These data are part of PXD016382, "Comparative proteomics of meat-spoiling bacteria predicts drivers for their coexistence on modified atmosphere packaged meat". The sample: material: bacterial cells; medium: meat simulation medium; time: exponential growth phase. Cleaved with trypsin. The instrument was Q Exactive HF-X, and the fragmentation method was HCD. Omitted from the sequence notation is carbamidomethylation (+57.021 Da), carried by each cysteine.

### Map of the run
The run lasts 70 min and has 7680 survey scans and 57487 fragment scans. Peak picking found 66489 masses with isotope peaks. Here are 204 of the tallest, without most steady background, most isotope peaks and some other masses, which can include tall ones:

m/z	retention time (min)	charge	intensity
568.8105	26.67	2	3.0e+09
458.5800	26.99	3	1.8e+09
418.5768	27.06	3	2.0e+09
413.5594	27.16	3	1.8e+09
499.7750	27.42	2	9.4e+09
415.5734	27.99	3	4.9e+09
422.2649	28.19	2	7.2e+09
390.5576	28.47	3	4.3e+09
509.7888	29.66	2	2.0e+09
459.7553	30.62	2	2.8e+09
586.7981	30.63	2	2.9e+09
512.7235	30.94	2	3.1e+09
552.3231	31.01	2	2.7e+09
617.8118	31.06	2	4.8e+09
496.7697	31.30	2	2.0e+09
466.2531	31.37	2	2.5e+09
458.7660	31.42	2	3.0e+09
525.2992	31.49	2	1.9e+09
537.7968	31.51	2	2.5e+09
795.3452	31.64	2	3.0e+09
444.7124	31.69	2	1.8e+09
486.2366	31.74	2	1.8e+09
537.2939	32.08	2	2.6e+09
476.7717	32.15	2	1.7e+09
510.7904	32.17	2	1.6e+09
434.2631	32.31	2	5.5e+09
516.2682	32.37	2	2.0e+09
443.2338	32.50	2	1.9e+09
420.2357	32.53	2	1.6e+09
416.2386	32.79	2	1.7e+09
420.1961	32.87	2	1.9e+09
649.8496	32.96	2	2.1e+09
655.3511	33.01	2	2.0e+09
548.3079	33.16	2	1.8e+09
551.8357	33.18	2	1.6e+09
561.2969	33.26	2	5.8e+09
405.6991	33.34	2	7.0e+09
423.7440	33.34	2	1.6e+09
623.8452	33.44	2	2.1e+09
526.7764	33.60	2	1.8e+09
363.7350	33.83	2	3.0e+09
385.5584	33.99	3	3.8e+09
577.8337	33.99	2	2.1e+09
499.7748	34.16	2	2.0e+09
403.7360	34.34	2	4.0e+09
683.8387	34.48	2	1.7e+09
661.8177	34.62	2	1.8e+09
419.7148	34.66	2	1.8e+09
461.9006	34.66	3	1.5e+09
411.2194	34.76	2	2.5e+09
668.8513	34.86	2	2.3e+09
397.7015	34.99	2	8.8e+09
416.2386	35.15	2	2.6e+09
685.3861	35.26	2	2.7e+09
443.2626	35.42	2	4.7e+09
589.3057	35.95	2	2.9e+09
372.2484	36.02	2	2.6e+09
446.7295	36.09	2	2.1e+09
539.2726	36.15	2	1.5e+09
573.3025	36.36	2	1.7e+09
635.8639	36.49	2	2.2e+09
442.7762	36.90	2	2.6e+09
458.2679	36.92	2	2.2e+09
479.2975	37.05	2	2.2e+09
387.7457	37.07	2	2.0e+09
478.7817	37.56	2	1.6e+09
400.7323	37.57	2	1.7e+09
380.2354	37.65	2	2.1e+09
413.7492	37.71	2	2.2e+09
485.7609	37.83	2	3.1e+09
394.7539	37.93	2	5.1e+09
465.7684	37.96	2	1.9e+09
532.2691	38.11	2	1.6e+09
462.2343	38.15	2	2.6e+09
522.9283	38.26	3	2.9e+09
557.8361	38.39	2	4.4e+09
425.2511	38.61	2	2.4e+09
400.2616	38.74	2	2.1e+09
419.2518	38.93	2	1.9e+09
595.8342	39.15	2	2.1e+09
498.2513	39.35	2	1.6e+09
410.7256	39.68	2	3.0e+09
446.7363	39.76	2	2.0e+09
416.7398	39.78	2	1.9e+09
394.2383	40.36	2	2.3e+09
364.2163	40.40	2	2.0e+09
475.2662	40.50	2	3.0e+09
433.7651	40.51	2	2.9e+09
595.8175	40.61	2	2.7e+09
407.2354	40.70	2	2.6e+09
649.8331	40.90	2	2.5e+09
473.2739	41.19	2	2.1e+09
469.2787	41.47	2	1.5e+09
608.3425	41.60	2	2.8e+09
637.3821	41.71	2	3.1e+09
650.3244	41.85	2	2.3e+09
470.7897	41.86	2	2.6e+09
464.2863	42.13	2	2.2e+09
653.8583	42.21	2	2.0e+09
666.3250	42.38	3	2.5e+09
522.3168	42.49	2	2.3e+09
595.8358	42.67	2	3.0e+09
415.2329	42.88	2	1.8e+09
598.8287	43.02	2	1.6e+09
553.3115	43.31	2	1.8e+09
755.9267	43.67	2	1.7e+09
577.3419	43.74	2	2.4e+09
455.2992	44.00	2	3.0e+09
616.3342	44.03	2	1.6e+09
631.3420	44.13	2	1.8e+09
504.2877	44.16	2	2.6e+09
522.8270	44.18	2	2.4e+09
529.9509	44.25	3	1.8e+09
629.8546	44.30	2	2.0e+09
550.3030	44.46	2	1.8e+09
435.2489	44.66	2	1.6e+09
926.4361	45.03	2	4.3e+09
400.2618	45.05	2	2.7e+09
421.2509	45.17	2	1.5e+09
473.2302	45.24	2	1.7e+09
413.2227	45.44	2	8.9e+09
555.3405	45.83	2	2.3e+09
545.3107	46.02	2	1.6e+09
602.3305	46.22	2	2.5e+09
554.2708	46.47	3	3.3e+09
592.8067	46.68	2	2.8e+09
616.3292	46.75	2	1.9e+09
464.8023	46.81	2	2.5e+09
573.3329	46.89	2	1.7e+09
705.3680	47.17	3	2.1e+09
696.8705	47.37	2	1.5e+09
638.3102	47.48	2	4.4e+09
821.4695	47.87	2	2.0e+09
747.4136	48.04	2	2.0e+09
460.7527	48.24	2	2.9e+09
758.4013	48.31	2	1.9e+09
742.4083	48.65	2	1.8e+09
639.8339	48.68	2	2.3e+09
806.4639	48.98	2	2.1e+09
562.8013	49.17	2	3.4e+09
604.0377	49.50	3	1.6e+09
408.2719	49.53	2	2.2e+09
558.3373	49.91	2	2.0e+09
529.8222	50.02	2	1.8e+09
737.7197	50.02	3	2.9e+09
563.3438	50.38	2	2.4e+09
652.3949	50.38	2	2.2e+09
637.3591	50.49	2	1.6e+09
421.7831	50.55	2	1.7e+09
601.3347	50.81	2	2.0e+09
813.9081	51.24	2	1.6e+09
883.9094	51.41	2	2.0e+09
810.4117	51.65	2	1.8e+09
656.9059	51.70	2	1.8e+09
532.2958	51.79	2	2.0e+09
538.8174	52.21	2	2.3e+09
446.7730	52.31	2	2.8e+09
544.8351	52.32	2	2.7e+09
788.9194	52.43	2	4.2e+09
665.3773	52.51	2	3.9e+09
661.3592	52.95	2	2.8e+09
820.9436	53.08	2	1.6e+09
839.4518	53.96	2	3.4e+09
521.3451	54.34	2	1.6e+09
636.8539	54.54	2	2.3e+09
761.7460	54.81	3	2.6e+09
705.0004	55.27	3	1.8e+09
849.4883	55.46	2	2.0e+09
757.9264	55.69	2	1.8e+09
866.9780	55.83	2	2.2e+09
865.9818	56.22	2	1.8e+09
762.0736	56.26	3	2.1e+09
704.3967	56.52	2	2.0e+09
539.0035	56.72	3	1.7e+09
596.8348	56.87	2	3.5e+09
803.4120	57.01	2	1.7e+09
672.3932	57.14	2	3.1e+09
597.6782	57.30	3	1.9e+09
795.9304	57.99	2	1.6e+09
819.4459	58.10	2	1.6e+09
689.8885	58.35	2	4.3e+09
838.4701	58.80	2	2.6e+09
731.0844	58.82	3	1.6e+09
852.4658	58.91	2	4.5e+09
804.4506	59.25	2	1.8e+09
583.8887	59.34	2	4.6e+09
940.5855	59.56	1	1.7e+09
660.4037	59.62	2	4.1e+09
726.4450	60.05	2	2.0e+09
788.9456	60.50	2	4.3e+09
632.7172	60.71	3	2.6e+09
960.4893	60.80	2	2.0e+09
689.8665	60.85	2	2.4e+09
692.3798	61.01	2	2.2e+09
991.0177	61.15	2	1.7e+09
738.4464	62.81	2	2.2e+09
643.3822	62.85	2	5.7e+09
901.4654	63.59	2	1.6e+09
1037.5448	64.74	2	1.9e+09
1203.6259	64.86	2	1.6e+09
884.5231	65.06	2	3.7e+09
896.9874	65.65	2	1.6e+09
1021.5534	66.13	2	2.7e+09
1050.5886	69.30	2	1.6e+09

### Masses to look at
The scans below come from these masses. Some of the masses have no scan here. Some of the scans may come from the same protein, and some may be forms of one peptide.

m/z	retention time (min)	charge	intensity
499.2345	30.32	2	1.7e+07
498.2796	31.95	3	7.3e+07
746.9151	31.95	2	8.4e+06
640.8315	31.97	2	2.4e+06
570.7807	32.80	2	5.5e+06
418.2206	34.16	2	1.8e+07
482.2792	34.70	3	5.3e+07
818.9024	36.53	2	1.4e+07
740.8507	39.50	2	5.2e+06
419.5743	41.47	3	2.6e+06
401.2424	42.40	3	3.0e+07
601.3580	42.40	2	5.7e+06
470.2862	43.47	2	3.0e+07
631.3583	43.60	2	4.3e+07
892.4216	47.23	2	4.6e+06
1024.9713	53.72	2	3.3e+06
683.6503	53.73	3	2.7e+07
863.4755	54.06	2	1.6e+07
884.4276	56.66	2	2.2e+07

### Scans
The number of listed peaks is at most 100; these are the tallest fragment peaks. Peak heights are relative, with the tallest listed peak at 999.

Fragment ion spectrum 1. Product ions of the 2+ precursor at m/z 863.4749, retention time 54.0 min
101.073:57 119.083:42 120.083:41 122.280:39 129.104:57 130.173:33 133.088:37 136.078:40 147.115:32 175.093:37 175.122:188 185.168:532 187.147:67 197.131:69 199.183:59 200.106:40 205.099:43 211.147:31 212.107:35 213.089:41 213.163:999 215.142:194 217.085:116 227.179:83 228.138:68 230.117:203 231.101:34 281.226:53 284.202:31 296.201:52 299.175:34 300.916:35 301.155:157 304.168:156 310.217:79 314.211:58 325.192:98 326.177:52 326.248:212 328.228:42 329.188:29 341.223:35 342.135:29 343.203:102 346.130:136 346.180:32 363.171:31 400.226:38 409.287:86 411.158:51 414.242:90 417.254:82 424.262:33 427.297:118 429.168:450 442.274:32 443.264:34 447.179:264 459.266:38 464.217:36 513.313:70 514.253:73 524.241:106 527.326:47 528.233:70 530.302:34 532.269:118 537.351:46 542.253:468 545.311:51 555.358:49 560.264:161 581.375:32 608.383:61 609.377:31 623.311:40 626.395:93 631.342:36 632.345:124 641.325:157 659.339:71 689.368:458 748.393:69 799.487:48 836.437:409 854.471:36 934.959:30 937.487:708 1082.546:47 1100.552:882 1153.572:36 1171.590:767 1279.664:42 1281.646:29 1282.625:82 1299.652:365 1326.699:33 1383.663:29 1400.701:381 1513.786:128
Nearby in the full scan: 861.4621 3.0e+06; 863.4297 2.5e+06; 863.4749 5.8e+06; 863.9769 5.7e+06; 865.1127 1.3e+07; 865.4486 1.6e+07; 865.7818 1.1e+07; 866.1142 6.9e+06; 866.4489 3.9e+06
Plausible peptides:
- VLLTQAYTFGSQIER 99%
From: Septation ring formation regulator EzrA (CNY62_09255, A0A291KI27)
Interpreted peaks: 175.122 = y1 +R, 304.168 = y2 +E, 417.254 = y3 +I, 545.311 = y4 +Q, 632.345 = y5 +S, 689.368 = y6 +G, 836.437 = y7 +F, 937.487 = y8 +T, 1100.552 = y9 +Y, 1171.590 = y10 +A, 1299.652 = y11 +Q, 1400.701 = y12 +T, 1513.786 = y13 +L, 213.163 = b2 +VL, 326.248 = b3 +L, 427.297 = b4 +T, 555.358 = b5 +Q, 626.395 = b6 +A, 400.226 = y3-NH3, 1082.546 = y9-H2O, 1153.572 = y10-H2O, 1281.646 = y11-H2O, 1282.625 = y11-NH3, 641.325 = y11-H2O++, 1383.663 = y12-NH3, 748.393 = y13-H2O++, 409.287 = b4-H2O, 537.351 = b5-H2O, 608.383 = b6-H2O, 185.168 = a2, 854.471 = precursor-H2O++, 187.147 = internal LT-CO, 197.131 = internal LT-H2O, 199.183 = internal LL-CO, 200.106 = internal QA, 205.099 = internal FG, 212.107 = internal TQ-H2O, 215.142 = internal LT, 227.179 = internal LL, 230.117 = internal TQ, 301.155 = internal TQA, 310.217 = internal LLT-H2O, 325.192 = internal LTQ-H2O, 328.228 = internal LLT, 329.188 = internal SQI, 343.203 = internal LTQ, 363.171 = internal QAY, 414.242 = internal LTQA, 464.217 = internal TQAY, 101.073 = Imm-Q, 120.083 = Imm-F, 136.078 = Imm-Y

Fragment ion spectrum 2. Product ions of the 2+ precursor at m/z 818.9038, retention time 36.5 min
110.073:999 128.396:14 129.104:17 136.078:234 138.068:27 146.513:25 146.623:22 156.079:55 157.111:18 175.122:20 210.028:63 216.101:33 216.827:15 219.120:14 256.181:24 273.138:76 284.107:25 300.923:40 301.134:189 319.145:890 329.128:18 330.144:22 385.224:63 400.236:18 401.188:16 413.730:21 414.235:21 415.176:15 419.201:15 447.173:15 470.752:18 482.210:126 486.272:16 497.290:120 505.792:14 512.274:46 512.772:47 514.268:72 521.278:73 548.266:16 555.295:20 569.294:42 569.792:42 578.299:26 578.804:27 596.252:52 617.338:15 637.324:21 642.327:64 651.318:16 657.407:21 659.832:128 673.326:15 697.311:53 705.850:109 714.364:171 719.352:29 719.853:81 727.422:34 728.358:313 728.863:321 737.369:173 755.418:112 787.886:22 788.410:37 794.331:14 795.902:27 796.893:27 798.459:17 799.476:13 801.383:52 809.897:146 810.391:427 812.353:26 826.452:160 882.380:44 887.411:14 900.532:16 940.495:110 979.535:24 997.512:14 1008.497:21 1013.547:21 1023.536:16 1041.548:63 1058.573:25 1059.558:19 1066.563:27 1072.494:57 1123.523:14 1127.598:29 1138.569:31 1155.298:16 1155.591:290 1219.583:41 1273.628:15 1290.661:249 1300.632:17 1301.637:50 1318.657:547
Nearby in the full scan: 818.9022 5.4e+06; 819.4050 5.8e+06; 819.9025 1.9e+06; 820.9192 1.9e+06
Plausible peptides:
- RVEEQLANTNYHY 99%
From: Septation ring formation regulator EzrA (CNY62_09255, A0A291KI27)
Interpreted peaks: 319.145 = y2 +HY, 482.210 = y3 +Y, 596.252 = y4 +N, 882.380 = y7 +ANT, 1123.523 = y9 +QL, 256.181 = b2 +RV, 385.224 = b3 +E, 514.268 = b4 +E, 642.327 = b5 +Q, 755.418 = b6 +L, 826.452 = b7 +A, 413.730 = b7++, 940.495 = b8 +N, 470.752 = b8++, 1041.548 = b9 +T, 521.278 = b9++, 1155.591 = b10 +N, 578.299 = b10++, 1318.657 = b11 +Y, 659.832 = b11++, 728.358 = b12++ +H, 301.134 = y2-H2O, 1023.536 = b9-H2O, 512.274 = b9-H2O++, 1138.569 = b10-NH3, 569.294 = b10-H2O++, 1301.637 = b11-NH3, 651.318 = b11-NH3++, 719.352 = b12-H2O++, 719.853 = b12-NH3++, 486.272 = a4, 727.422 = a6, 798.459 = a7, 1013.547 = a9, 1127.598 = a10, 1290.661 = a11, 809.897 = precursor-H2O++, 810.391 = precursor-NH3++, 216.101 = internal NT, 330.144 = internal NTN, 415.176 = internal NYH, 110.073 = Imm-H, 136.078 = Imm-Y, 414.235 = b7++ 13C, 512.772 = b9-H2O++ 13C, 569.792 = b10-H2O++ 13C, 578.804 = b10++ 13C, 728.863 = b12++ 13C
Probable co-eluting peptide: TAM(ox)VFGQM(ox)NEPPGAR (2+), giving 175.122 = y1, 400.236 = y4, 419.201 = b4, 497.290 = y5, 887.411 = y8, 1072.494 = y10

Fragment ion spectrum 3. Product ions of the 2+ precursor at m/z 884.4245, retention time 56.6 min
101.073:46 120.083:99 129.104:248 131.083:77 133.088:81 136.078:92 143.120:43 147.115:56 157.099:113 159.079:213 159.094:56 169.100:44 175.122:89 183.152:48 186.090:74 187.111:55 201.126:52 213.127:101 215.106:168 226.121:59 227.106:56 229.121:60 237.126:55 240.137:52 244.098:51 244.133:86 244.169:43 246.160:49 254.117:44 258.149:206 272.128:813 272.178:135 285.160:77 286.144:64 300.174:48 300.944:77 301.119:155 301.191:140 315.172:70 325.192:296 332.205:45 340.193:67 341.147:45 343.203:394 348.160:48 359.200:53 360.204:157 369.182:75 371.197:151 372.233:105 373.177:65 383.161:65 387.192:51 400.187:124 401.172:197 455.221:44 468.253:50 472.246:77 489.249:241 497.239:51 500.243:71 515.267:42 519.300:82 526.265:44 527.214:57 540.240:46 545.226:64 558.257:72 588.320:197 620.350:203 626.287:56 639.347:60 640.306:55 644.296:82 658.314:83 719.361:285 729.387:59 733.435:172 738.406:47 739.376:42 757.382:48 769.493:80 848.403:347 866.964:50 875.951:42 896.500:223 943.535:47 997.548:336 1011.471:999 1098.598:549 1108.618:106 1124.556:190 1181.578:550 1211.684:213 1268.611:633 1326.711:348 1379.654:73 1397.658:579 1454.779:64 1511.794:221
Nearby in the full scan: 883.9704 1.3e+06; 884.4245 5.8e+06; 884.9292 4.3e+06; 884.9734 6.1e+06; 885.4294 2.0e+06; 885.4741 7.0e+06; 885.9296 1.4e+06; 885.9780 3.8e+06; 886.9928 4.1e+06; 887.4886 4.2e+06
Plausible peptides:
- VDGVESGIYEMVENAR 99%
From: Septation ring formation regulator EzrA (CNY62_09255, A0A291KI27)
Interpreted peaks: 175.122 = y1 +R, 246.160 = y2 +A, 360.204 = y3 +N, 489.249 = y4 +E, 588.320 = y5 +V, 719.361 = y6 +M, 848.403 = y7 +E, 1011.471 = y8 +Y, 1124.556 = y9 +I, 1181.578 = y10 +G, 1268.611 = y11 +S, 1397.658 = y12 +E, 215.106 = b2 +VD, 272.128 = b3 +G, 371.197 = b4 +V, 500.243 = b5 +E, 644.296 = b7 +SG, 757.382 = b8 +I, 1379.654 = y12-H2O, 254.117 = b3-H2O, 626.287 = b7-H2O, 739.376 = b8-H2O, 187.111 = a2, 244.133 = a3, 343.203 = a4, 472.246 = a5, 729.387 = a8, 129.104 = internal GV-CO, 157.099 = internal GV, 186.090 = internal NA, 201.126 = internal VE-CO, 229.121 = internal VE, 244.098 = internal EN, 286.144 = internal GVE, 373.177 = internal GVES, 387.192 = internal ESGI, 401.172 = internal DGVE, 136.078 = Imm-Y
Probable co-eluting peptide: SAVGQDLTTYITFAGPK (2+), giving 147.115 = y1, 159.079 = b2, 244.169 = y2, 258.149 = b3, 301.191 = y3, 315.172 = b4, 372.233 = y4, 519.300 = y5, 558.257 = b6, 620.350 = y6, 733.435 = y7, 896.500 = y8, 997.548 = y9, 1098.598 = y10, 1211.684 = y11, 1326.711 = y12, 1454.779 = y13, 1511.794 = y14

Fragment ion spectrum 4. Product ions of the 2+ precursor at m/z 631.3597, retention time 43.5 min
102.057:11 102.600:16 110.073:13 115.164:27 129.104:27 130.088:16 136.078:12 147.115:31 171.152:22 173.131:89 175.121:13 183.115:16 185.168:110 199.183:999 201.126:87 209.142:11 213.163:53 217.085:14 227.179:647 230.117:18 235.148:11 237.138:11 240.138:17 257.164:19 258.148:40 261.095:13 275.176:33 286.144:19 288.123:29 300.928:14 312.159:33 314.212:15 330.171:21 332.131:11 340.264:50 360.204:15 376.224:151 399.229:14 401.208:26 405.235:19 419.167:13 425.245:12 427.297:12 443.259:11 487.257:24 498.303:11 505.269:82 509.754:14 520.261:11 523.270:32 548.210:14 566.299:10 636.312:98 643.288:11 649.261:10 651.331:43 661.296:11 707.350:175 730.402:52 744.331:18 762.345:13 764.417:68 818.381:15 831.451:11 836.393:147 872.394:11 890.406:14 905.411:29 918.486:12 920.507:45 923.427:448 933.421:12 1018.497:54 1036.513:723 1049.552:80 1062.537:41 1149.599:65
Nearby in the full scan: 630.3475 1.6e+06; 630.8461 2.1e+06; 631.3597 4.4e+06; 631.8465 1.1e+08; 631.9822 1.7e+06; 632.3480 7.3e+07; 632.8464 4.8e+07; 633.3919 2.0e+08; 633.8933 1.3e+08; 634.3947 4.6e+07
Plausible peptides:
- LVEGVIQYANR 90%
From: Septation ring formation regulator EzrA (CNY62_09255, A0A291KI27)
Interpreted peaks: 175.121 = y1 +R, 360.204 = y3 +AN, 523.270 = y4 +Y, 651.331 = y5 +Q, 764.417 = y6 +I, 920.507 = y8 +GV, 1049.552 = y9 +E, 213.163 = b2 +LV, 399.229 = b4 +EG, 498.303 = b5 +V, 566.299 = y10-NH3++, 185.168 = a2, 314.212 = a3, 102.057 = Imm-E, 136.078 = Imm-Y

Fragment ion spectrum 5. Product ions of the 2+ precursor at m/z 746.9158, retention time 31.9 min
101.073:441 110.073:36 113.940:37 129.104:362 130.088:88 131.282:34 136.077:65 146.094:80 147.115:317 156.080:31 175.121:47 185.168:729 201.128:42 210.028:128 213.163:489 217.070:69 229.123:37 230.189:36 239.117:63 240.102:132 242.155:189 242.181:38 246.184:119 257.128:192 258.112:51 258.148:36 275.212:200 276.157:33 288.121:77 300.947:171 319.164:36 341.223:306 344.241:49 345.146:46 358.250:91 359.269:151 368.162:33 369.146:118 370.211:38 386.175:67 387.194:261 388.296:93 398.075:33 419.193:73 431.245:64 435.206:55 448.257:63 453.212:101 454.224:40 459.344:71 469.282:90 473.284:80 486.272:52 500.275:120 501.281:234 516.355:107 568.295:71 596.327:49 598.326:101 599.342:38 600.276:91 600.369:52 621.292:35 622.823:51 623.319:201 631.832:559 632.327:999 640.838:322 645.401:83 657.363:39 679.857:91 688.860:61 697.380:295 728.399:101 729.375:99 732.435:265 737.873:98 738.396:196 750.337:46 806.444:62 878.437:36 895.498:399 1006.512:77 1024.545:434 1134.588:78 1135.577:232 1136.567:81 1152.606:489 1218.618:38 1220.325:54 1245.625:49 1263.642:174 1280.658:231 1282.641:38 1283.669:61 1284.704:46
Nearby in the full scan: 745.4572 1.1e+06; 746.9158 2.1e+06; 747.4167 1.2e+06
Plausible peptides:
- VLQQEYSEQLKK 99%
From: Septation ring formation regulator EzrA (CNY62_09255, A0A291KI27)
Interpreted peaks: 147.115 = y1 +K, 275.212 = y2 +K, 388.296 = y3 +L, 516.355 = y4 +Q, 645.401 = y5 +E, 732.435 = y6 +S, 895.498 = y7 +Y, 448.257 = y7++, 1024.545 = y8 +E, 1152.606 = y9 +Q, 1280.658 = y10 +Q, 640.838 = y10++, 697.380 = y11++ +L, 213.163 = b2 +VL, 341.223 = b3 +Q, 469.282 = b4 +Q, 598.326 = b5 +E, 1218.618 = b10, 129.104 = y1-H2O, 130.088 = y1-NH3, 1134.588 = y9-H2O, 1135.577 = y9-NH3, 568.295 = y9-NH3++, 1263.642 = y10-NH3, 631.832 = y10-H2O++, 632.327 = y10-NH3++, 688.860 = y11-NH3++, 185.168 = a2, 738.396 = precursor-NH3++, 240.102 = internal QE-H2O, 242.155 = internal LQ, 257.128 = internal QQ, 258.112 = internal QE, 345.146 = internal SEQ, 368.162 = internal QQE-H2O, 370.211 = internal LQQ, 386.175 = internal QQE, 101.073 = Imm-Q, 136.077 = Imm-Y

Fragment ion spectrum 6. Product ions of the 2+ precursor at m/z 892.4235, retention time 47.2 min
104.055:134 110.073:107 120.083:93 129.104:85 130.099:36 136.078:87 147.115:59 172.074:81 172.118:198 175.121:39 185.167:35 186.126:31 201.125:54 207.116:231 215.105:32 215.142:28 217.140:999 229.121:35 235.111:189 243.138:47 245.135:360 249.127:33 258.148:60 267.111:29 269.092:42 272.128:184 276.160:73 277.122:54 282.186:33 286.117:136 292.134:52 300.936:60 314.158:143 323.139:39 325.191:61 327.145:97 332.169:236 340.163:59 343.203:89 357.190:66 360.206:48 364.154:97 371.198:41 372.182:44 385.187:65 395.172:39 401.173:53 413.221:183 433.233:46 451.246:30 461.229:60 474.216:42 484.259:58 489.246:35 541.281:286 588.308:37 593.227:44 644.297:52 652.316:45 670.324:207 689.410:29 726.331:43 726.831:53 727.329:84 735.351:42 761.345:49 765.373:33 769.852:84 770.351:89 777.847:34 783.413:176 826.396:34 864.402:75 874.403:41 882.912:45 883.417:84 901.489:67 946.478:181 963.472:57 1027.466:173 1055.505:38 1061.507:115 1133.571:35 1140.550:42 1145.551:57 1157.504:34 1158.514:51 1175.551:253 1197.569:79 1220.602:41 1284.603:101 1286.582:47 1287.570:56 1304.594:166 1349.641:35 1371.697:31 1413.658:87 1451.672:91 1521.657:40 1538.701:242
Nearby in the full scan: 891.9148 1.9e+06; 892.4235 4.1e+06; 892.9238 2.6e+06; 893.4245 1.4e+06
Compared with scan 3, the neutral mass is about 16.00 Da heavier. Recurring here: that scan's b2, b3, b4, b7, y1, y3 and y4. Shifted by that mass: that scan's y6 to 735.351, y7 to 864.402, y8 to 1027.466, y9 to 1140.550, y10 to 1197.569.
Plausible peptides:
- VDGVESGIYEM(ox)VENAR 90%
From: Septation ring formation regulator EzrA (CNY62_09255, A0A291KI27)
Interpreted peaks: 175.121 = y1 +R, 360.206 = y3 +NA, 489.246 = y4 +E, 735.351 = y6 +M(ox)V, 864.402 = y7 +E, 1027.466 = y8 +Y, 1140.550 = y9 +I, 1197.569 = y10 +G, 1284.603 = y11 +S, 1413.658 = y12 +E, 215.105 = b2 +VD, 272.128 = b3 +G, 371.198 = b4 +V, 644.297 = b7 +ESG, 1538.701 = b14, 963.472 = y8-CH4SO, 1133.571 = y10-CH4SO, 1220.602 = y11-CH4SO, 1521.657 = b14-NH3, 343.203 = a4, 883.417 = precursor-H2O++, 104.055 = Imm-M, 136.078 = Imm-Y
Probable co-eluting peptide: MISFENDYLEGAHEK (2+), giving 147.115 = y1, 245.135 = b2, 276.160 = y2, 332.169 = b3, 413.221 = y3, 484.259 = y4, 541.281 = y5, 670.324 = y6, 783.413 = y7, 946.478 = y8, 1061.507 = y9, 1175.551 = y10, 1304.594 = y11

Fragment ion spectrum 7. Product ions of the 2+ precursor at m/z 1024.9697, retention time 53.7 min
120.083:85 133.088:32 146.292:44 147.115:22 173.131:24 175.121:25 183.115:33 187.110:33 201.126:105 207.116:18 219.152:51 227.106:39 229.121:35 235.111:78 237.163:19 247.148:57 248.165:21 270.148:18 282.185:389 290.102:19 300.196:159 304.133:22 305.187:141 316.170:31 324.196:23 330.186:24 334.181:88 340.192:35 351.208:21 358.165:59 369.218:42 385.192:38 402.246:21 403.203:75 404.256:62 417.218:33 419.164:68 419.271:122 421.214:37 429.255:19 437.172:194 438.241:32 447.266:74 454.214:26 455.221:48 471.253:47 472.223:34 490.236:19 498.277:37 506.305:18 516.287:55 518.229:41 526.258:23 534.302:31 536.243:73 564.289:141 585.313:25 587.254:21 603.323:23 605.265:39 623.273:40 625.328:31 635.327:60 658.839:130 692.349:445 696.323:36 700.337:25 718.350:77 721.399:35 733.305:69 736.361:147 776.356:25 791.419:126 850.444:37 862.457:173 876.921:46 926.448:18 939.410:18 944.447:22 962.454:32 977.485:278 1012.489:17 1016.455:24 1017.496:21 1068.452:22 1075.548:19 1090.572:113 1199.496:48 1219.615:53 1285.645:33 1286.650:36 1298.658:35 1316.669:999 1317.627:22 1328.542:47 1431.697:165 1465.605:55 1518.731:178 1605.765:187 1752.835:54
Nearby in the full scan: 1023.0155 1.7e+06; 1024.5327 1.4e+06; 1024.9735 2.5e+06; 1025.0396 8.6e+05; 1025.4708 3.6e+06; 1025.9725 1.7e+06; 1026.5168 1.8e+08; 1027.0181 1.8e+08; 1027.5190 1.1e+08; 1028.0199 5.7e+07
Plausible peptides:
- VEELLHEMEQDNEMFR 90%
From: Septation ring formation regulator EzrA (CNY62_09255, A0A291KI27)
Interpreted peaks: 175.121 = y1 +R, 696.323 = y5, 939.410 = y7 +QD, 1068.452 = y8 +E, 1199.496 = y9 +M, 1328.542 = y10 +E, 1465.605 = y11 +H, 733.305 = y11++, 229.121 = b2 +VE, 358.165 = b3 +E, 471.253 = b4 +L, 721.399 = b6 +LH, 850.444 = b7 +E, 201.126 = a2, 1016.455 = precursor-NH3++, 120.083 = Imm-F

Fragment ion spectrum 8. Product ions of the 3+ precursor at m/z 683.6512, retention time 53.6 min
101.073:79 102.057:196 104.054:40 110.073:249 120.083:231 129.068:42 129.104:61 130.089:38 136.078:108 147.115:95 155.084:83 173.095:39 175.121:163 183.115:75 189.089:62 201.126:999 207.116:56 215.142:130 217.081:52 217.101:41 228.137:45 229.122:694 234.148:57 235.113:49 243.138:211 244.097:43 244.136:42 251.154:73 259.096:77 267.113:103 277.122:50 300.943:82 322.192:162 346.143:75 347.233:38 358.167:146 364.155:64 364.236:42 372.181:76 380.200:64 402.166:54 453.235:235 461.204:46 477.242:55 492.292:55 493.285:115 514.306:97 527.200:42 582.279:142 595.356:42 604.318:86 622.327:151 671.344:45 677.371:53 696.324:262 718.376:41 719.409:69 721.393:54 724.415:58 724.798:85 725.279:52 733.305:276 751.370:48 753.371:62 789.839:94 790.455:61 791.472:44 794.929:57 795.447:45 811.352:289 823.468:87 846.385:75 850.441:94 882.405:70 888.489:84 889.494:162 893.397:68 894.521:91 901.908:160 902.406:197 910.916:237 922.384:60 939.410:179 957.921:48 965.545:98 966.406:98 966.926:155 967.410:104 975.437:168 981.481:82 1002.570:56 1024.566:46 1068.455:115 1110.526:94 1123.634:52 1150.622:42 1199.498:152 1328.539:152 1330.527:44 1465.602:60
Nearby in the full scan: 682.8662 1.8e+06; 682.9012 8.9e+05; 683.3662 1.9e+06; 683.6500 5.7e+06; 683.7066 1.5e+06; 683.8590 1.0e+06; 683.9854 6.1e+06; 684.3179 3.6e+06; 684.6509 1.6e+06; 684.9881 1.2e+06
Same neutral mass as scan 7, in a different charge state and at about the same time. The peaks in common include scan 7's y1, y5, y7, y8, y9, y10, y11 and y11++.
Plausible peptides:
- VEELLHEMEQDNEMFR 99%
From: Septation ring formation regulator EzrA (CNY62_09255, A0A291KI27)
Interpreted peaks: 175.121 = y1 +R, 322.192 = y2 +F, 453.235 = y3 +M, 582.279 = y4 +E, 696.324 = y5 +N, 811.352 = y6 +D, 939.410 = y7 +Q, 1068.455 = y8 +E, 1199.498 = y9 +M, 1328.539 = y10 +E, 1465.602 = y11 +H, 733.305 = y11++, 846.385 = y13++ +LL, 910.916 = y14++ +E, 975.437 = y15++ +E, 229.122 = b2 +VE, 358.167 = b3 +E, 721.393 = b6 +LLH, 850.441 = b7 +E, 981.481 = b8 +M, 1110.526 = b9 +E, 922.384 = y7-NH3, 461.204 = y7-H2O++, 724.798 = y11-NH3++, 901.908 = y14-H2O++, 902.406 = y14-NH3++, 966.926 = y15-NH3++, 201.126 = a2, 215.142 = internal EL-CO, 243.138 = internal EL, 244.097 = internal QD, 251.154 = internal LH, 259.096 = internal EE, 267.113 = internal HE, 372.181 = internal EEL, 380.200 = internal LHE, 493.285 = internal ELLH, 527.200 = internal HEME, 101.073 = Imm-Q, 102.057 = Imm-E, 104.054 = Imm-M, 110.073 = Imm-H, 120.083 = Imm-F

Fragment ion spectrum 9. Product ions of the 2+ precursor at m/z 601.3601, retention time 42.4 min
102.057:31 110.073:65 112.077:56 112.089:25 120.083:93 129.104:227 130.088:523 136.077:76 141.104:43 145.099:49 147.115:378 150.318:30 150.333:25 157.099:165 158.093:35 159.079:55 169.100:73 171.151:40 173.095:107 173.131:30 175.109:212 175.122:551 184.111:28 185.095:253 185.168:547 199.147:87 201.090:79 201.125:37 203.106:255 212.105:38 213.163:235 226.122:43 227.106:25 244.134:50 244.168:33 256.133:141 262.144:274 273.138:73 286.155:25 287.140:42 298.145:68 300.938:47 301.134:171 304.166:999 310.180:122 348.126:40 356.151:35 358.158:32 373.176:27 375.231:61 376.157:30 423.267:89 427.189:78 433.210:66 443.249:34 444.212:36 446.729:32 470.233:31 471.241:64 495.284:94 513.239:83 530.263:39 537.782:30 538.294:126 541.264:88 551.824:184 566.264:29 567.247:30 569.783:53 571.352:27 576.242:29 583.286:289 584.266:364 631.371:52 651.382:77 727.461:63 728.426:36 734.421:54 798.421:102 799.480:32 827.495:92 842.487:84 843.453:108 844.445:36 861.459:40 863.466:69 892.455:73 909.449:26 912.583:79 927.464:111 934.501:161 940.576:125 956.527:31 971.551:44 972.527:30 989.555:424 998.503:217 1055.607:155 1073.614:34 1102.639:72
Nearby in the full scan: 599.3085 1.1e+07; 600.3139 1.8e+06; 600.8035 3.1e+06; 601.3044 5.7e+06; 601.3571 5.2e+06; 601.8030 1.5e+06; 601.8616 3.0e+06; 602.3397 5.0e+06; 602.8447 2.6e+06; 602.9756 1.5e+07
Plausible peptides:
- VLFDRPVIDK 99%
From: Septation ring formation regulator EzrA (CNY62_09255, A0A291KI27)
Interpreted peaks: 147.115 = y1 +K, 262.144 = y2 +D, 375.231 = y3 +I, 571.352 = y5 +PV, 727.461 = y6 +R, 842.487 = y7 +D, 989.555 = y8 +F, 495.284 = y8++, 1102.639 = y9 +L, 551.824 = y9++, 213.163 = b2 +VL, 631.371 = b5 +FDR, 728.426 = b6 +P, 827.495 = b7 +V, 940.576 = b8 +I, 1055.607 = b9 +D, 129.104 = y1-H2O, 130.088 = y1-NH3, 244.134 = y2-H2O, 971.551 = y8-H2O, 972.527 = y8-NH3, 185.168 = a2, 912.583 = a8, 112.089 = Imm-R-NH3, 120.083 = Imm-F
Probable co-eluting peptide: TTAEM(ox)IDLYK (2+), giving 203.106 = b2, 310.180 = y2, 423.267 = y3, 538.294 = y4, 651.382 = y5, 798.421 = y6, 927.464 = y7, 998.503 = y8

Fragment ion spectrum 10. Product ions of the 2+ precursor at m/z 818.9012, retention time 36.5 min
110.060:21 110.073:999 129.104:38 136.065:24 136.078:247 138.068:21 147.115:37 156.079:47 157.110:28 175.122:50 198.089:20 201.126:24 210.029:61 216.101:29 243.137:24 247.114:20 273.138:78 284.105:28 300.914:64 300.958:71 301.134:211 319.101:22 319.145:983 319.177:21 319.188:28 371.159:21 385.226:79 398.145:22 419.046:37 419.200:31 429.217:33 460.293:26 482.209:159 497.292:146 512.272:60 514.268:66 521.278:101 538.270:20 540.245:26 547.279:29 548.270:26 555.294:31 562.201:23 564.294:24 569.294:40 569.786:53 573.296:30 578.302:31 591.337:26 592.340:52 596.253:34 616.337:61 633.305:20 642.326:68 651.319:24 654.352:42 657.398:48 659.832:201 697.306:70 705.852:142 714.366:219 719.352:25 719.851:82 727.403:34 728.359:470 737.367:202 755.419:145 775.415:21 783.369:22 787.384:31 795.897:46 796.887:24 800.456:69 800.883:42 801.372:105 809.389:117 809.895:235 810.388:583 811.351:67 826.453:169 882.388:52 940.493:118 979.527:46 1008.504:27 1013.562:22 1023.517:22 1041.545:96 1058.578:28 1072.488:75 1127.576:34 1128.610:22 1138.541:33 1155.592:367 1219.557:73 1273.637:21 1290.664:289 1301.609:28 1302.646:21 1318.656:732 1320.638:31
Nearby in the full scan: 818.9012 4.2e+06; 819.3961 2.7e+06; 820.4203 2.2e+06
The same precursor as scan 2 and at about the same time. The peaks in common include that scan's b10++, b11, b11++, b12++, y2, y3, y4 and y7.
Plausible peptides:
- RVEEQLANTNYHY 99%
From: Septation ring formation regulator EzrA (CNY62_09255, A0A291KI27)
Interpreted peaks: 319.145 = y2 +HY, 482.209 = y3 +Y, 596.253 = y4 +N, 697.306 = y5 +T, 811.351 = y6 +N, 882.388 = y7 +A, 385.226 = b3 +RVE, 514.268 = b4 +E, 642.326 = b5 +Q, 755.419 = b6 +L, 826.453 = b7 +A, 940.493 = b8 +N, 1041.545 = b9 +T, 521.278 = b9++, 1155.592 = b10 +N, 578.302 = b10++, 1318.656 = b11 +Y, 659.832 = b11++, 728.359 = b12++ +H, 301.134 = y2-H2O, 512.272 = b9-H2O++, 569.294 = b10-H2O++, 569.786 = b10-NH3++, 651.319 = b11-NH3++, 719.352 = b12-H2O++, 719.851 = b12-NH3++, 1290.664 = a11, 809.895 = precursor-H2O++, 810.388 = precursor-NH3++, 198.089 = internal NT-H2O, 216.101 = internal NT, 110.073 = Imm-H, 136.078 = Imm-Y

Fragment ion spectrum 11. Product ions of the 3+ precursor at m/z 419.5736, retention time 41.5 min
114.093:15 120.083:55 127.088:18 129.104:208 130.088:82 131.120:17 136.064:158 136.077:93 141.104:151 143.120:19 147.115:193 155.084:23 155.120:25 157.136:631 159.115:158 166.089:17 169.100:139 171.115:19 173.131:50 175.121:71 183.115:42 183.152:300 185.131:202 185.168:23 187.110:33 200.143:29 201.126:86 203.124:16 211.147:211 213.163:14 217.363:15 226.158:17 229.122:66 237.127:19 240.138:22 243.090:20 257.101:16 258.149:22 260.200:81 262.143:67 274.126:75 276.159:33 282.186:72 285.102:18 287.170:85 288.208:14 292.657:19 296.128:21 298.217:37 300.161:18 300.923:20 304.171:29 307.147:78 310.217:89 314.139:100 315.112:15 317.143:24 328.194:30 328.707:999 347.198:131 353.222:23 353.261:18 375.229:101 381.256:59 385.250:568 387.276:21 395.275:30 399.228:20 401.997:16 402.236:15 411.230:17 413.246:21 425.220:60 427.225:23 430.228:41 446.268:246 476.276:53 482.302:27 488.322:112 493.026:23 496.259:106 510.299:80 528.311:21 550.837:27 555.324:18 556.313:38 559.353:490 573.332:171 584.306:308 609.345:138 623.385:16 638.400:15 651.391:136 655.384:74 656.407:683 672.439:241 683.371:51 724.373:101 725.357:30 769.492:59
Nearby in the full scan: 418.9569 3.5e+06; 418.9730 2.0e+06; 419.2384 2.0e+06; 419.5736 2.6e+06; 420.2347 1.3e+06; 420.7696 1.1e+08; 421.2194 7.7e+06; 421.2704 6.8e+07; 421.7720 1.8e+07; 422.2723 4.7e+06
Plausible peptides:
- CRIPGVPTDLK at M+1 90%
From: Septation ring formation regulator EzrA (CNY62_09255, A0A291KI27)
Interpreted peaks: 147.115 = y1 +K, 260.200 = y2 +L, 375.229 = y3 +D, 476.276 = y4 +T, 573.332 = y5 +P, 287.170 = y5++, 317.143 = b2 +CR, 430.228 = b3 +I, 584.306 = b5 +PG, 292.657 = b5++, 683.371 = b6 +V, 129.104 = y1-H2O, 130.088 = y1-NH3, 555.324 = y5-H2O, 328.194 = y6-NH3++, 402.236 = a3, 556.313 = a5, 655.384 = a6

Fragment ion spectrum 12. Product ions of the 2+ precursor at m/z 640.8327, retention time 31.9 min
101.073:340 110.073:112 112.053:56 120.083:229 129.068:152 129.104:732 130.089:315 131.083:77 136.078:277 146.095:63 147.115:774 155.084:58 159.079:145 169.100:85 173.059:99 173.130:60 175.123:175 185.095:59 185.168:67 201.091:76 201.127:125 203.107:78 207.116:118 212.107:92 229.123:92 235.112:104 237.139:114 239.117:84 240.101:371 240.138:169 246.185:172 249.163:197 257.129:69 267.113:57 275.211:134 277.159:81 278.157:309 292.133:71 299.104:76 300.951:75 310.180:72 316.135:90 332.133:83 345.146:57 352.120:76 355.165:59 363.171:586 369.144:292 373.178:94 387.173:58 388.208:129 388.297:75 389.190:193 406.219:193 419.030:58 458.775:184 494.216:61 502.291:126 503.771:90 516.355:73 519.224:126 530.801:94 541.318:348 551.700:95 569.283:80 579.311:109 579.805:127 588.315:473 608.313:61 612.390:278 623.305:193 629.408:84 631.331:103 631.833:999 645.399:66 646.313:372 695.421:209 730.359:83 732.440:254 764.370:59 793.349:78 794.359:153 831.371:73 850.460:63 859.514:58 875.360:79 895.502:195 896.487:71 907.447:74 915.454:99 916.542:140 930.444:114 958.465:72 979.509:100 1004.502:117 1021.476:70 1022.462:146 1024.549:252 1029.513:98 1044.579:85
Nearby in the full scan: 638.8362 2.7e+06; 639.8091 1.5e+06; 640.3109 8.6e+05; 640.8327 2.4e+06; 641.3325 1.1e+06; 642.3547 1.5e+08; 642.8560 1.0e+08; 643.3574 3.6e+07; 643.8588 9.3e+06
Against scan 5, the neutral mass is about 212.17 Da lighter. The two peak together, so the shorter may have broken off the longer in the ion source. The peaks in common include that scan's y1, y2, y3, y4, y5, y6, y7 and y8.
Plausible peptides:
- QQEYSEQLKK 99%
From: Septation ring formation regulator EzrA (CNY62_09255, A0A291KI27)
Interpreted peaks: 147.115 = y1 +K, 275.211 = y2 +K, 388.297 = y3 +L, 516.355 = y4 +Q, 645.399 = y5 +E, 732.440 = y6 +S, 895.502 = y7 +Y, 1024.549 = y8 +E, 257.129 = b2 +QQ, 129.104 = y1-H2O, 130.089 = y1-NH3, 503.771 = y8-H2O++, 239.117 = b2-H2O, 240.101 = b2-NH3, 369.144 = b3-NH3, 875.360 = b7-H2O, 101.073 = a1, 631.833 = precursor-H2O++, 345.146 = internal SEQ, 136.078 = Imm-Y

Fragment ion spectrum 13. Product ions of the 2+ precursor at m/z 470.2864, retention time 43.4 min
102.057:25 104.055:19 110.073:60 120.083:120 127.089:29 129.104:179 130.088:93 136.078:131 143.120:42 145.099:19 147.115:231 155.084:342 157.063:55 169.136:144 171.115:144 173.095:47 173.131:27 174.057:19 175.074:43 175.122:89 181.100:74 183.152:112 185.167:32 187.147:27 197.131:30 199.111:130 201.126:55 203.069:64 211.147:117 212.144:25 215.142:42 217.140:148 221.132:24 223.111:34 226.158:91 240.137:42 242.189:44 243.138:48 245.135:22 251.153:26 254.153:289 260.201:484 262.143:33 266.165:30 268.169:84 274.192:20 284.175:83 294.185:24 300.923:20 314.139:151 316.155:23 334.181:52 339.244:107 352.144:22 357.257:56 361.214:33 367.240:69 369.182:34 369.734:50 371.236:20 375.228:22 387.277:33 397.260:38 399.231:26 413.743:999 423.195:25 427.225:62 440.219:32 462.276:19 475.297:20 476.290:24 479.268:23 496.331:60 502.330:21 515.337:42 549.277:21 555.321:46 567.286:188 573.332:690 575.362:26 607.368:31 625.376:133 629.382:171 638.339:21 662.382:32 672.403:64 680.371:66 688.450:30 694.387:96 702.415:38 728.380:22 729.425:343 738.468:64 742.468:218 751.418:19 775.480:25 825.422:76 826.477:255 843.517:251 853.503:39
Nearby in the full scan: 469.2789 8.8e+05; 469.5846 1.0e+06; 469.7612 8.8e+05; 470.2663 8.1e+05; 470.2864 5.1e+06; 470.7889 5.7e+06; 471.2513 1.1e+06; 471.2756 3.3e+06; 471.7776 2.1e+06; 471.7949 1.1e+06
Plausible peptides:
- IPGVPTDLK 99%
From: Septation ring formation regulator EzrA (CNY62_09255, A0A291KI27)
Interpreted peaks: 147.115 = y1 +K, 260.201 = y2 +L, 375.228 = y3 +D, 573.332 = y5 +PT, 672.403 = y6 +V, 729.425 = y7 +G, 826.477 = y8 +P, 413.743 = y8++, 211.147 = b2 +IP, 268.169 = b3 +G, 367.240 = b4 +V, 680.371 = b7 +PTD, 129.104 = y1-H2O, 130.088 = y1-NH3, 242.189 = y2-H2O, 555.321 = y5-H2O, 183.152 = a2, 339.244 = a4, 127.089 = internal PG-CO, 155.084 = internal PG, 169.136 = internal VP-CO, 197.131 = internal VP, 254.153 = internal PGV, 314.139 = internal PTD, 427.225 = internal PTDL, 567.286 = internal PGVPTD
Probable co-eluting peptide: PTINQLVR (2+), giving 175.122 = y1, 199.111 = b2, 274.192 = y2, 387.277 = y3, 515.337 = y4, 629.382 = y5, 742.468 = y6, 843.517 = y7

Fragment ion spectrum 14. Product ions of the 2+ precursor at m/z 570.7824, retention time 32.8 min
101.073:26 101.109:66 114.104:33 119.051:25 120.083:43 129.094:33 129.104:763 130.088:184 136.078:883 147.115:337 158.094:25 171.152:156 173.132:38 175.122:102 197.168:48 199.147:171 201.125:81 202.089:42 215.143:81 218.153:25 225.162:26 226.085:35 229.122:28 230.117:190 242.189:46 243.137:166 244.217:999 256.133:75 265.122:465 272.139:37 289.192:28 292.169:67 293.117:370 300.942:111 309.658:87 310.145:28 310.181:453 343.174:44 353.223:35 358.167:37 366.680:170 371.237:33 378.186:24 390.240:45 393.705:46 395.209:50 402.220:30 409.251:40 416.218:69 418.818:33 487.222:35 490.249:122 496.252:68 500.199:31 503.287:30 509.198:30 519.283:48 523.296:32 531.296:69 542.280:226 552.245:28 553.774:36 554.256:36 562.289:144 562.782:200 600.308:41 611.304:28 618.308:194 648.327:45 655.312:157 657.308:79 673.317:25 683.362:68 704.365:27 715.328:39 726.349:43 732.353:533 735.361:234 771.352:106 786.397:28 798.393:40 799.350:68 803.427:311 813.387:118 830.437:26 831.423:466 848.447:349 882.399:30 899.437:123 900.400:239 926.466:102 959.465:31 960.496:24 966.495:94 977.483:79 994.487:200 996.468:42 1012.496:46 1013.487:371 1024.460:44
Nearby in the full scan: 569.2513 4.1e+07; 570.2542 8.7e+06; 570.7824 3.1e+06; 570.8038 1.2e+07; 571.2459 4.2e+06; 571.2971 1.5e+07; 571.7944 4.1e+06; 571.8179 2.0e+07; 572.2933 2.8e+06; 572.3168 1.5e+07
Plausible peptides:
- YELSEETAAK 99%
From: Septation ring formation regulator EzrA (CNY62_09255, A0A291KI27)
Interpreted peaks: 147.115 = y1 +K, 218.153 = y2 +A, 289.192 = y3 +A, 390.240 = y4 +T, 519.283 = y5 +E, 648.327 = y6 +E, 735.361 = y7 +S, 848.447 = y8 +L, 977.483 = y9 +E, 293.117 = b2 +YE, 129.104 = y1-H2O, 130.088 = y1-NH3, 201.125 = y2-NH3, 830.437 = y8-H2O, 831.423 = y8-NH3, 416.218 = y8-NH3++, 265.122 = a2, 101.109 = Imm-K, 136.078 = Imm-Y

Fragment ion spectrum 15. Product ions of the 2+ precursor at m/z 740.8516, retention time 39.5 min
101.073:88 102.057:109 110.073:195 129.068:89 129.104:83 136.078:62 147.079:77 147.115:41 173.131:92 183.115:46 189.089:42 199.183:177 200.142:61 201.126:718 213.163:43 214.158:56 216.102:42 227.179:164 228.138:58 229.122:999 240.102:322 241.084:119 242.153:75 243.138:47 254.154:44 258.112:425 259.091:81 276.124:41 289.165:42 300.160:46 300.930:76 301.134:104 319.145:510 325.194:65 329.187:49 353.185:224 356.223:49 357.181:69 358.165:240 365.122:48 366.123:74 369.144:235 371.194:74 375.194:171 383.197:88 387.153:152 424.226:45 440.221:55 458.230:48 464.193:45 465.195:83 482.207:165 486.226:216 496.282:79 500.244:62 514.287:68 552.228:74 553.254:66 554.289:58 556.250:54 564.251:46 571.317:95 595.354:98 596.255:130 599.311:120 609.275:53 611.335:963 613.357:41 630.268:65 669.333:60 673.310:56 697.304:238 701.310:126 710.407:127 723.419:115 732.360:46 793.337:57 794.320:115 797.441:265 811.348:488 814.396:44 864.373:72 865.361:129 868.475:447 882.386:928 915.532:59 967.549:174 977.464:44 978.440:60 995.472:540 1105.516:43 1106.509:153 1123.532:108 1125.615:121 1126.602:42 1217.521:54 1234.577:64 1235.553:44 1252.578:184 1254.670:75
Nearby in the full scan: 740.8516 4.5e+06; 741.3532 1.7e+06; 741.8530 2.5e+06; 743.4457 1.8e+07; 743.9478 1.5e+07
Relative to scan 10, this peptide measures about 156.10 Da lighter. Shared peaks include that scan's y2, y3, y4, y5, y6 and y7. Moved by the same mass: scan 10's b3 to 229.122 (b2 here), b4 to 358.165 (b3 here), b5 to 486.226 (b4 here), b6 to 599.311 (b5 here).
Plausible peptides:
- VEEQLANTNYHY 99%
From: Septation ring formation regulator EzrA (CNY62_09255, A0A291KI27)
Interpreted peaks: 319.145 = y2 +HY, 482.207 = y3 +Y, 596.255 = y4 +N, 697.304 = y5 +T, 811.348 = y6 +N, 882.386 = y7 +A, 995.472 = y8 +L, 1123.532 = y9 +Q, 1252.578 = y10 +E, 229.122 = b2 +VE, 358.165 = b3 +E, 486.226 = b4 +Q, 599.311 = b5 +L, 301.134 = y2-H2O, 793.337 = y6-H2O, 794.320 = y6-NH3, 864.373 = y7-H2O, 865.361 = y7-NH3, 977.464 = y8-H2O, 978.440 = y8-NH3, 1105.516 = y9-H2O, 1106.509 = y9-NH3, 1234.577 = y10-H2O, 1235.553 = y10-NH3, 201.126 = a2, 458.230 = a4, 571.317 = a5, 214.158 = internal QL-CO, 216.102 = internal NT, 240.102 = internal EQ-H2O, 242.153 = internal QL, 258.112 = internal EQ, 369.144 = internal EEQ-H2O, 387.153 = internal EEQ, 500.244 = internal EEQL, 101.073 = Imm-Q, 102.057 = Imm-E, 110.073 = Imm-H, 136.078 = Imm-Y
Probable co-eluting peptide: ILEGTVASVPPQGGR (2+), giving 227.179 = b2, 289.165 = y3, 356.223 = b3, 611.335 = y6, 710.407 = y7, 797.441 = y8, 868.475 = y9, 967.549 = y10, 1125.615 = y12

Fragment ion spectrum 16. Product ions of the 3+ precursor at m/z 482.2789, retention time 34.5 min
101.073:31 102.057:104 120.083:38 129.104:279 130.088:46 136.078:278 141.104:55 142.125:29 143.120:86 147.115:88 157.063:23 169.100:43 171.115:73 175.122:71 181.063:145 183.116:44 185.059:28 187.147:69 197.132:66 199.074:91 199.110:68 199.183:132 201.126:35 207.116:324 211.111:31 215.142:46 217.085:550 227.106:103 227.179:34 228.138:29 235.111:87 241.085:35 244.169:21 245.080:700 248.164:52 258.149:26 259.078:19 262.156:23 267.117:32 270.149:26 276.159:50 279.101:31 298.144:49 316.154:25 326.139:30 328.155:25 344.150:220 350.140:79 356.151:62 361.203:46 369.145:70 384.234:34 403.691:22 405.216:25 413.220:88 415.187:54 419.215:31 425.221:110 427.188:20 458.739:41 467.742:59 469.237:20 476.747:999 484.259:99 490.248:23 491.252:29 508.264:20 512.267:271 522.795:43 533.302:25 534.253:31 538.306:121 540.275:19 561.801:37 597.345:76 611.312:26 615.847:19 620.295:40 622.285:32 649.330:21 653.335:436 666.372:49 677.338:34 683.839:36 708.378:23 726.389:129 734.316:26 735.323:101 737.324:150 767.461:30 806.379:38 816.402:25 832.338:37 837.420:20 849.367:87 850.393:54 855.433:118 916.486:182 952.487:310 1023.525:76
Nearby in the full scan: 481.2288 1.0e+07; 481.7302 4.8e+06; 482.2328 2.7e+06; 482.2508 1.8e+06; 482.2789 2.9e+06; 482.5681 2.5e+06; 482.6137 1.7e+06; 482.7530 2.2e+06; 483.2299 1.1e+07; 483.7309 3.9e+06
Plausible peptides:
- ITSVKPTALETER 90%
From: Septation ring formation regulator EzrA (CNY62_09255, A0A291KI27)
Interpreted peaks: 175.122 = y1 +R, 405.216 = y3 +TE, 916.486 = y8, 522.795 = y9++ +K, 615.847 = y11++ +SV, 666.372 = y12++ +T, 215.142 = b2 +IT, 197.132 = b2-H2O, 187.147 = a2, 102.057 = Imm-E

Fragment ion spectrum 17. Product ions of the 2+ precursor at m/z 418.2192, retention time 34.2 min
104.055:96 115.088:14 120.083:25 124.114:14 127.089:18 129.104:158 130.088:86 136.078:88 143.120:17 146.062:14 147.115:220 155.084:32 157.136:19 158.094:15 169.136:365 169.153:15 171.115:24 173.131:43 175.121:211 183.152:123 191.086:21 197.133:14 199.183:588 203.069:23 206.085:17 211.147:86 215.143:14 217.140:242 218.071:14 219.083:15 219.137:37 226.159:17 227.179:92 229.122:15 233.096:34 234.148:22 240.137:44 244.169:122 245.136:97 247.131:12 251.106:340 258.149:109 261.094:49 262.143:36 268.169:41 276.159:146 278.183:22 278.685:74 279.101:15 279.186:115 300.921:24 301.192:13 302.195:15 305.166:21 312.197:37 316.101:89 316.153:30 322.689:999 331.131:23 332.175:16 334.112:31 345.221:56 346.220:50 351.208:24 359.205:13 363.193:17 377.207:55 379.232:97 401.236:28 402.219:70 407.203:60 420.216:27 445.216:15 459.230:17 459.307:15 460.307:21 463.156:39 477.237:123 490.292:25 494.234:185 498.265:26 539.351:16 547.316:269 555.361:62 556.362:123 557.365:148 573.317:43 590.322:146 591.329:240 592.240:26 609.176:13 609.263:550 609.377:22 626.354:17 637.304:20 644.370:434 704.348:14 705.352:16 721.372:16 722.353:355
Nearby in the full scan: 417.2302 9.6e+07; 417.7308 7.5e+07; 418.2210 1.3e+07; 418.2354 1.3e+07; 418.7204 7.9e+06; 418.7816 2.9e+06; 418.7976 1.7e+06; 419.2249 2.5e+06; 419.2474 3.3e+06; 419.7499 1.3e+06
Plausible peptides:
- LLDSMEK 90%
From: Septation ring formation regulator EzrA (CNY62_09255, A0A291KI27)
Interpreted peaks: 147.115 = y1 +K, 276.159 = y2 +E, 407.203 = y3 +M, 494.234 = y4 +S, 609.263 = y5 +D, 722.353 = y6 +L, 227.179 = b2 +LL, 129.104 = y1-H2O, 130.088 = y1-NH3, 258.149 = y2-H2O, 592.240 = y5-NH3, 704.348 = y6-H2O, 199.183 = a2, 316.101 = internal DSM-H2O, 316.153 = internal LDS, 334.112 = internal DSM, 463.156 = internal DSME, 104.055 = Imm-M
Probable co-eluting peptide: LMIGGTDK (2+), giving 245.136 = b2, 262.143 = y2, 363.193 = y3, 420.216 = y4, 477.237 = y5, 573.317 = b6, 590.322 = y6

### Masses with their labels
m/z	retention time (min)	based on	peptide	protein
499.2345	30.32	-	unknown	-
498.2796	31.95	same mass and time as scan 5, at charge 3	VLQQEYSEQLKK	Septation ring formation regulator EzrA (A0A291KI27)
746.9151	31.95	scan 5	VLQQEYSEQLKK	Septation ring formation regulator EzrA (A0A291KI27)
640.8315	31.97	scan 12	QQEYSEQLKK	Septation ring formation regulator EzrA (A0A291KI27)
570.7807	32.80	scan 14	YELSEETAAK	Septation ring formation regulator EzrA (A0A291KI27)
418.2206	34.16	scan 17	LLDSMEK	Septation ring formation regulator EzrA (A0A291KI27)
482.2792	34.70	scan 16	ITSVKPTALETER	Septation ring formation regulator EzrA (A0A291KI27)
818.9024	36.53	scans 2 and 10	RVEEQLANTNYHY	Septation ring formation regulator EzrA (A0A291KI27)
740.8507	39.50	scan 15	VEEQLANTNYHY	Septation ring formation regulator EzrA (A0A291KI27)
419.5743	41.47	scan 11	CRIPGVPTDLK at M+1	Septation ring formation regulator EzrA (A0A291KI27)
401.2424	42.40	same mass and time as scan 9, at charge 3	VLFDRPVIDK	Septation ring formation regulator EzrA (A0A291KI27)
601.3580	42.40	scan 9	VLFDRPVIDK	Septation ring formation regulator EzrA (A0A291KI27)
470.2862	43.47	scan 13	IPGVPTDLK	Septation ring formation regulator EzrA (A0A291KI27)
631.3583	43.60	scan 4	LVEGVIQYANR	Septation ring formation regulator EzrA (A0A291KI27)
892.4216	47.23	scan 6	VDGVESGIYEM(ox)VENAR	Septation ring formation regulator EzrA (A0A291KI27)
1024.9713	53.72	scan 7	VEELLHEMEQDNEMFR	Septation ring formation regulator EzrA (A0A291KI27)
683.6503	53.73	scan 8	VEELLHEMEQDNEMFR	Septation ring formation regulator EzrA (A0A291KI27)
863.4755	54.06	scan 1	VLLTQAYTFGSQIER	Septation ring formation regulator EzrA (A0A291KI27)
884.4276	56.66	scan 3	VDGVESGIYEMVENAR	Septation ring formation regulator EzrA (A0A291KI27)

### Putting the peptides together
- Scans 1, 2, 3, 4, 5, 6, 7, 8, 9, 10, 11, 12, 13, 14, 15, 16 and 17: 14 peptides of Septation ring formation regulator EzrA (CNY62_09255, A0A291KI27). These scans cover residues 53-62, 97-132, 168-182, 353-362, 410-421, 450-460, 498-524 and 570-582 of its 582 residues.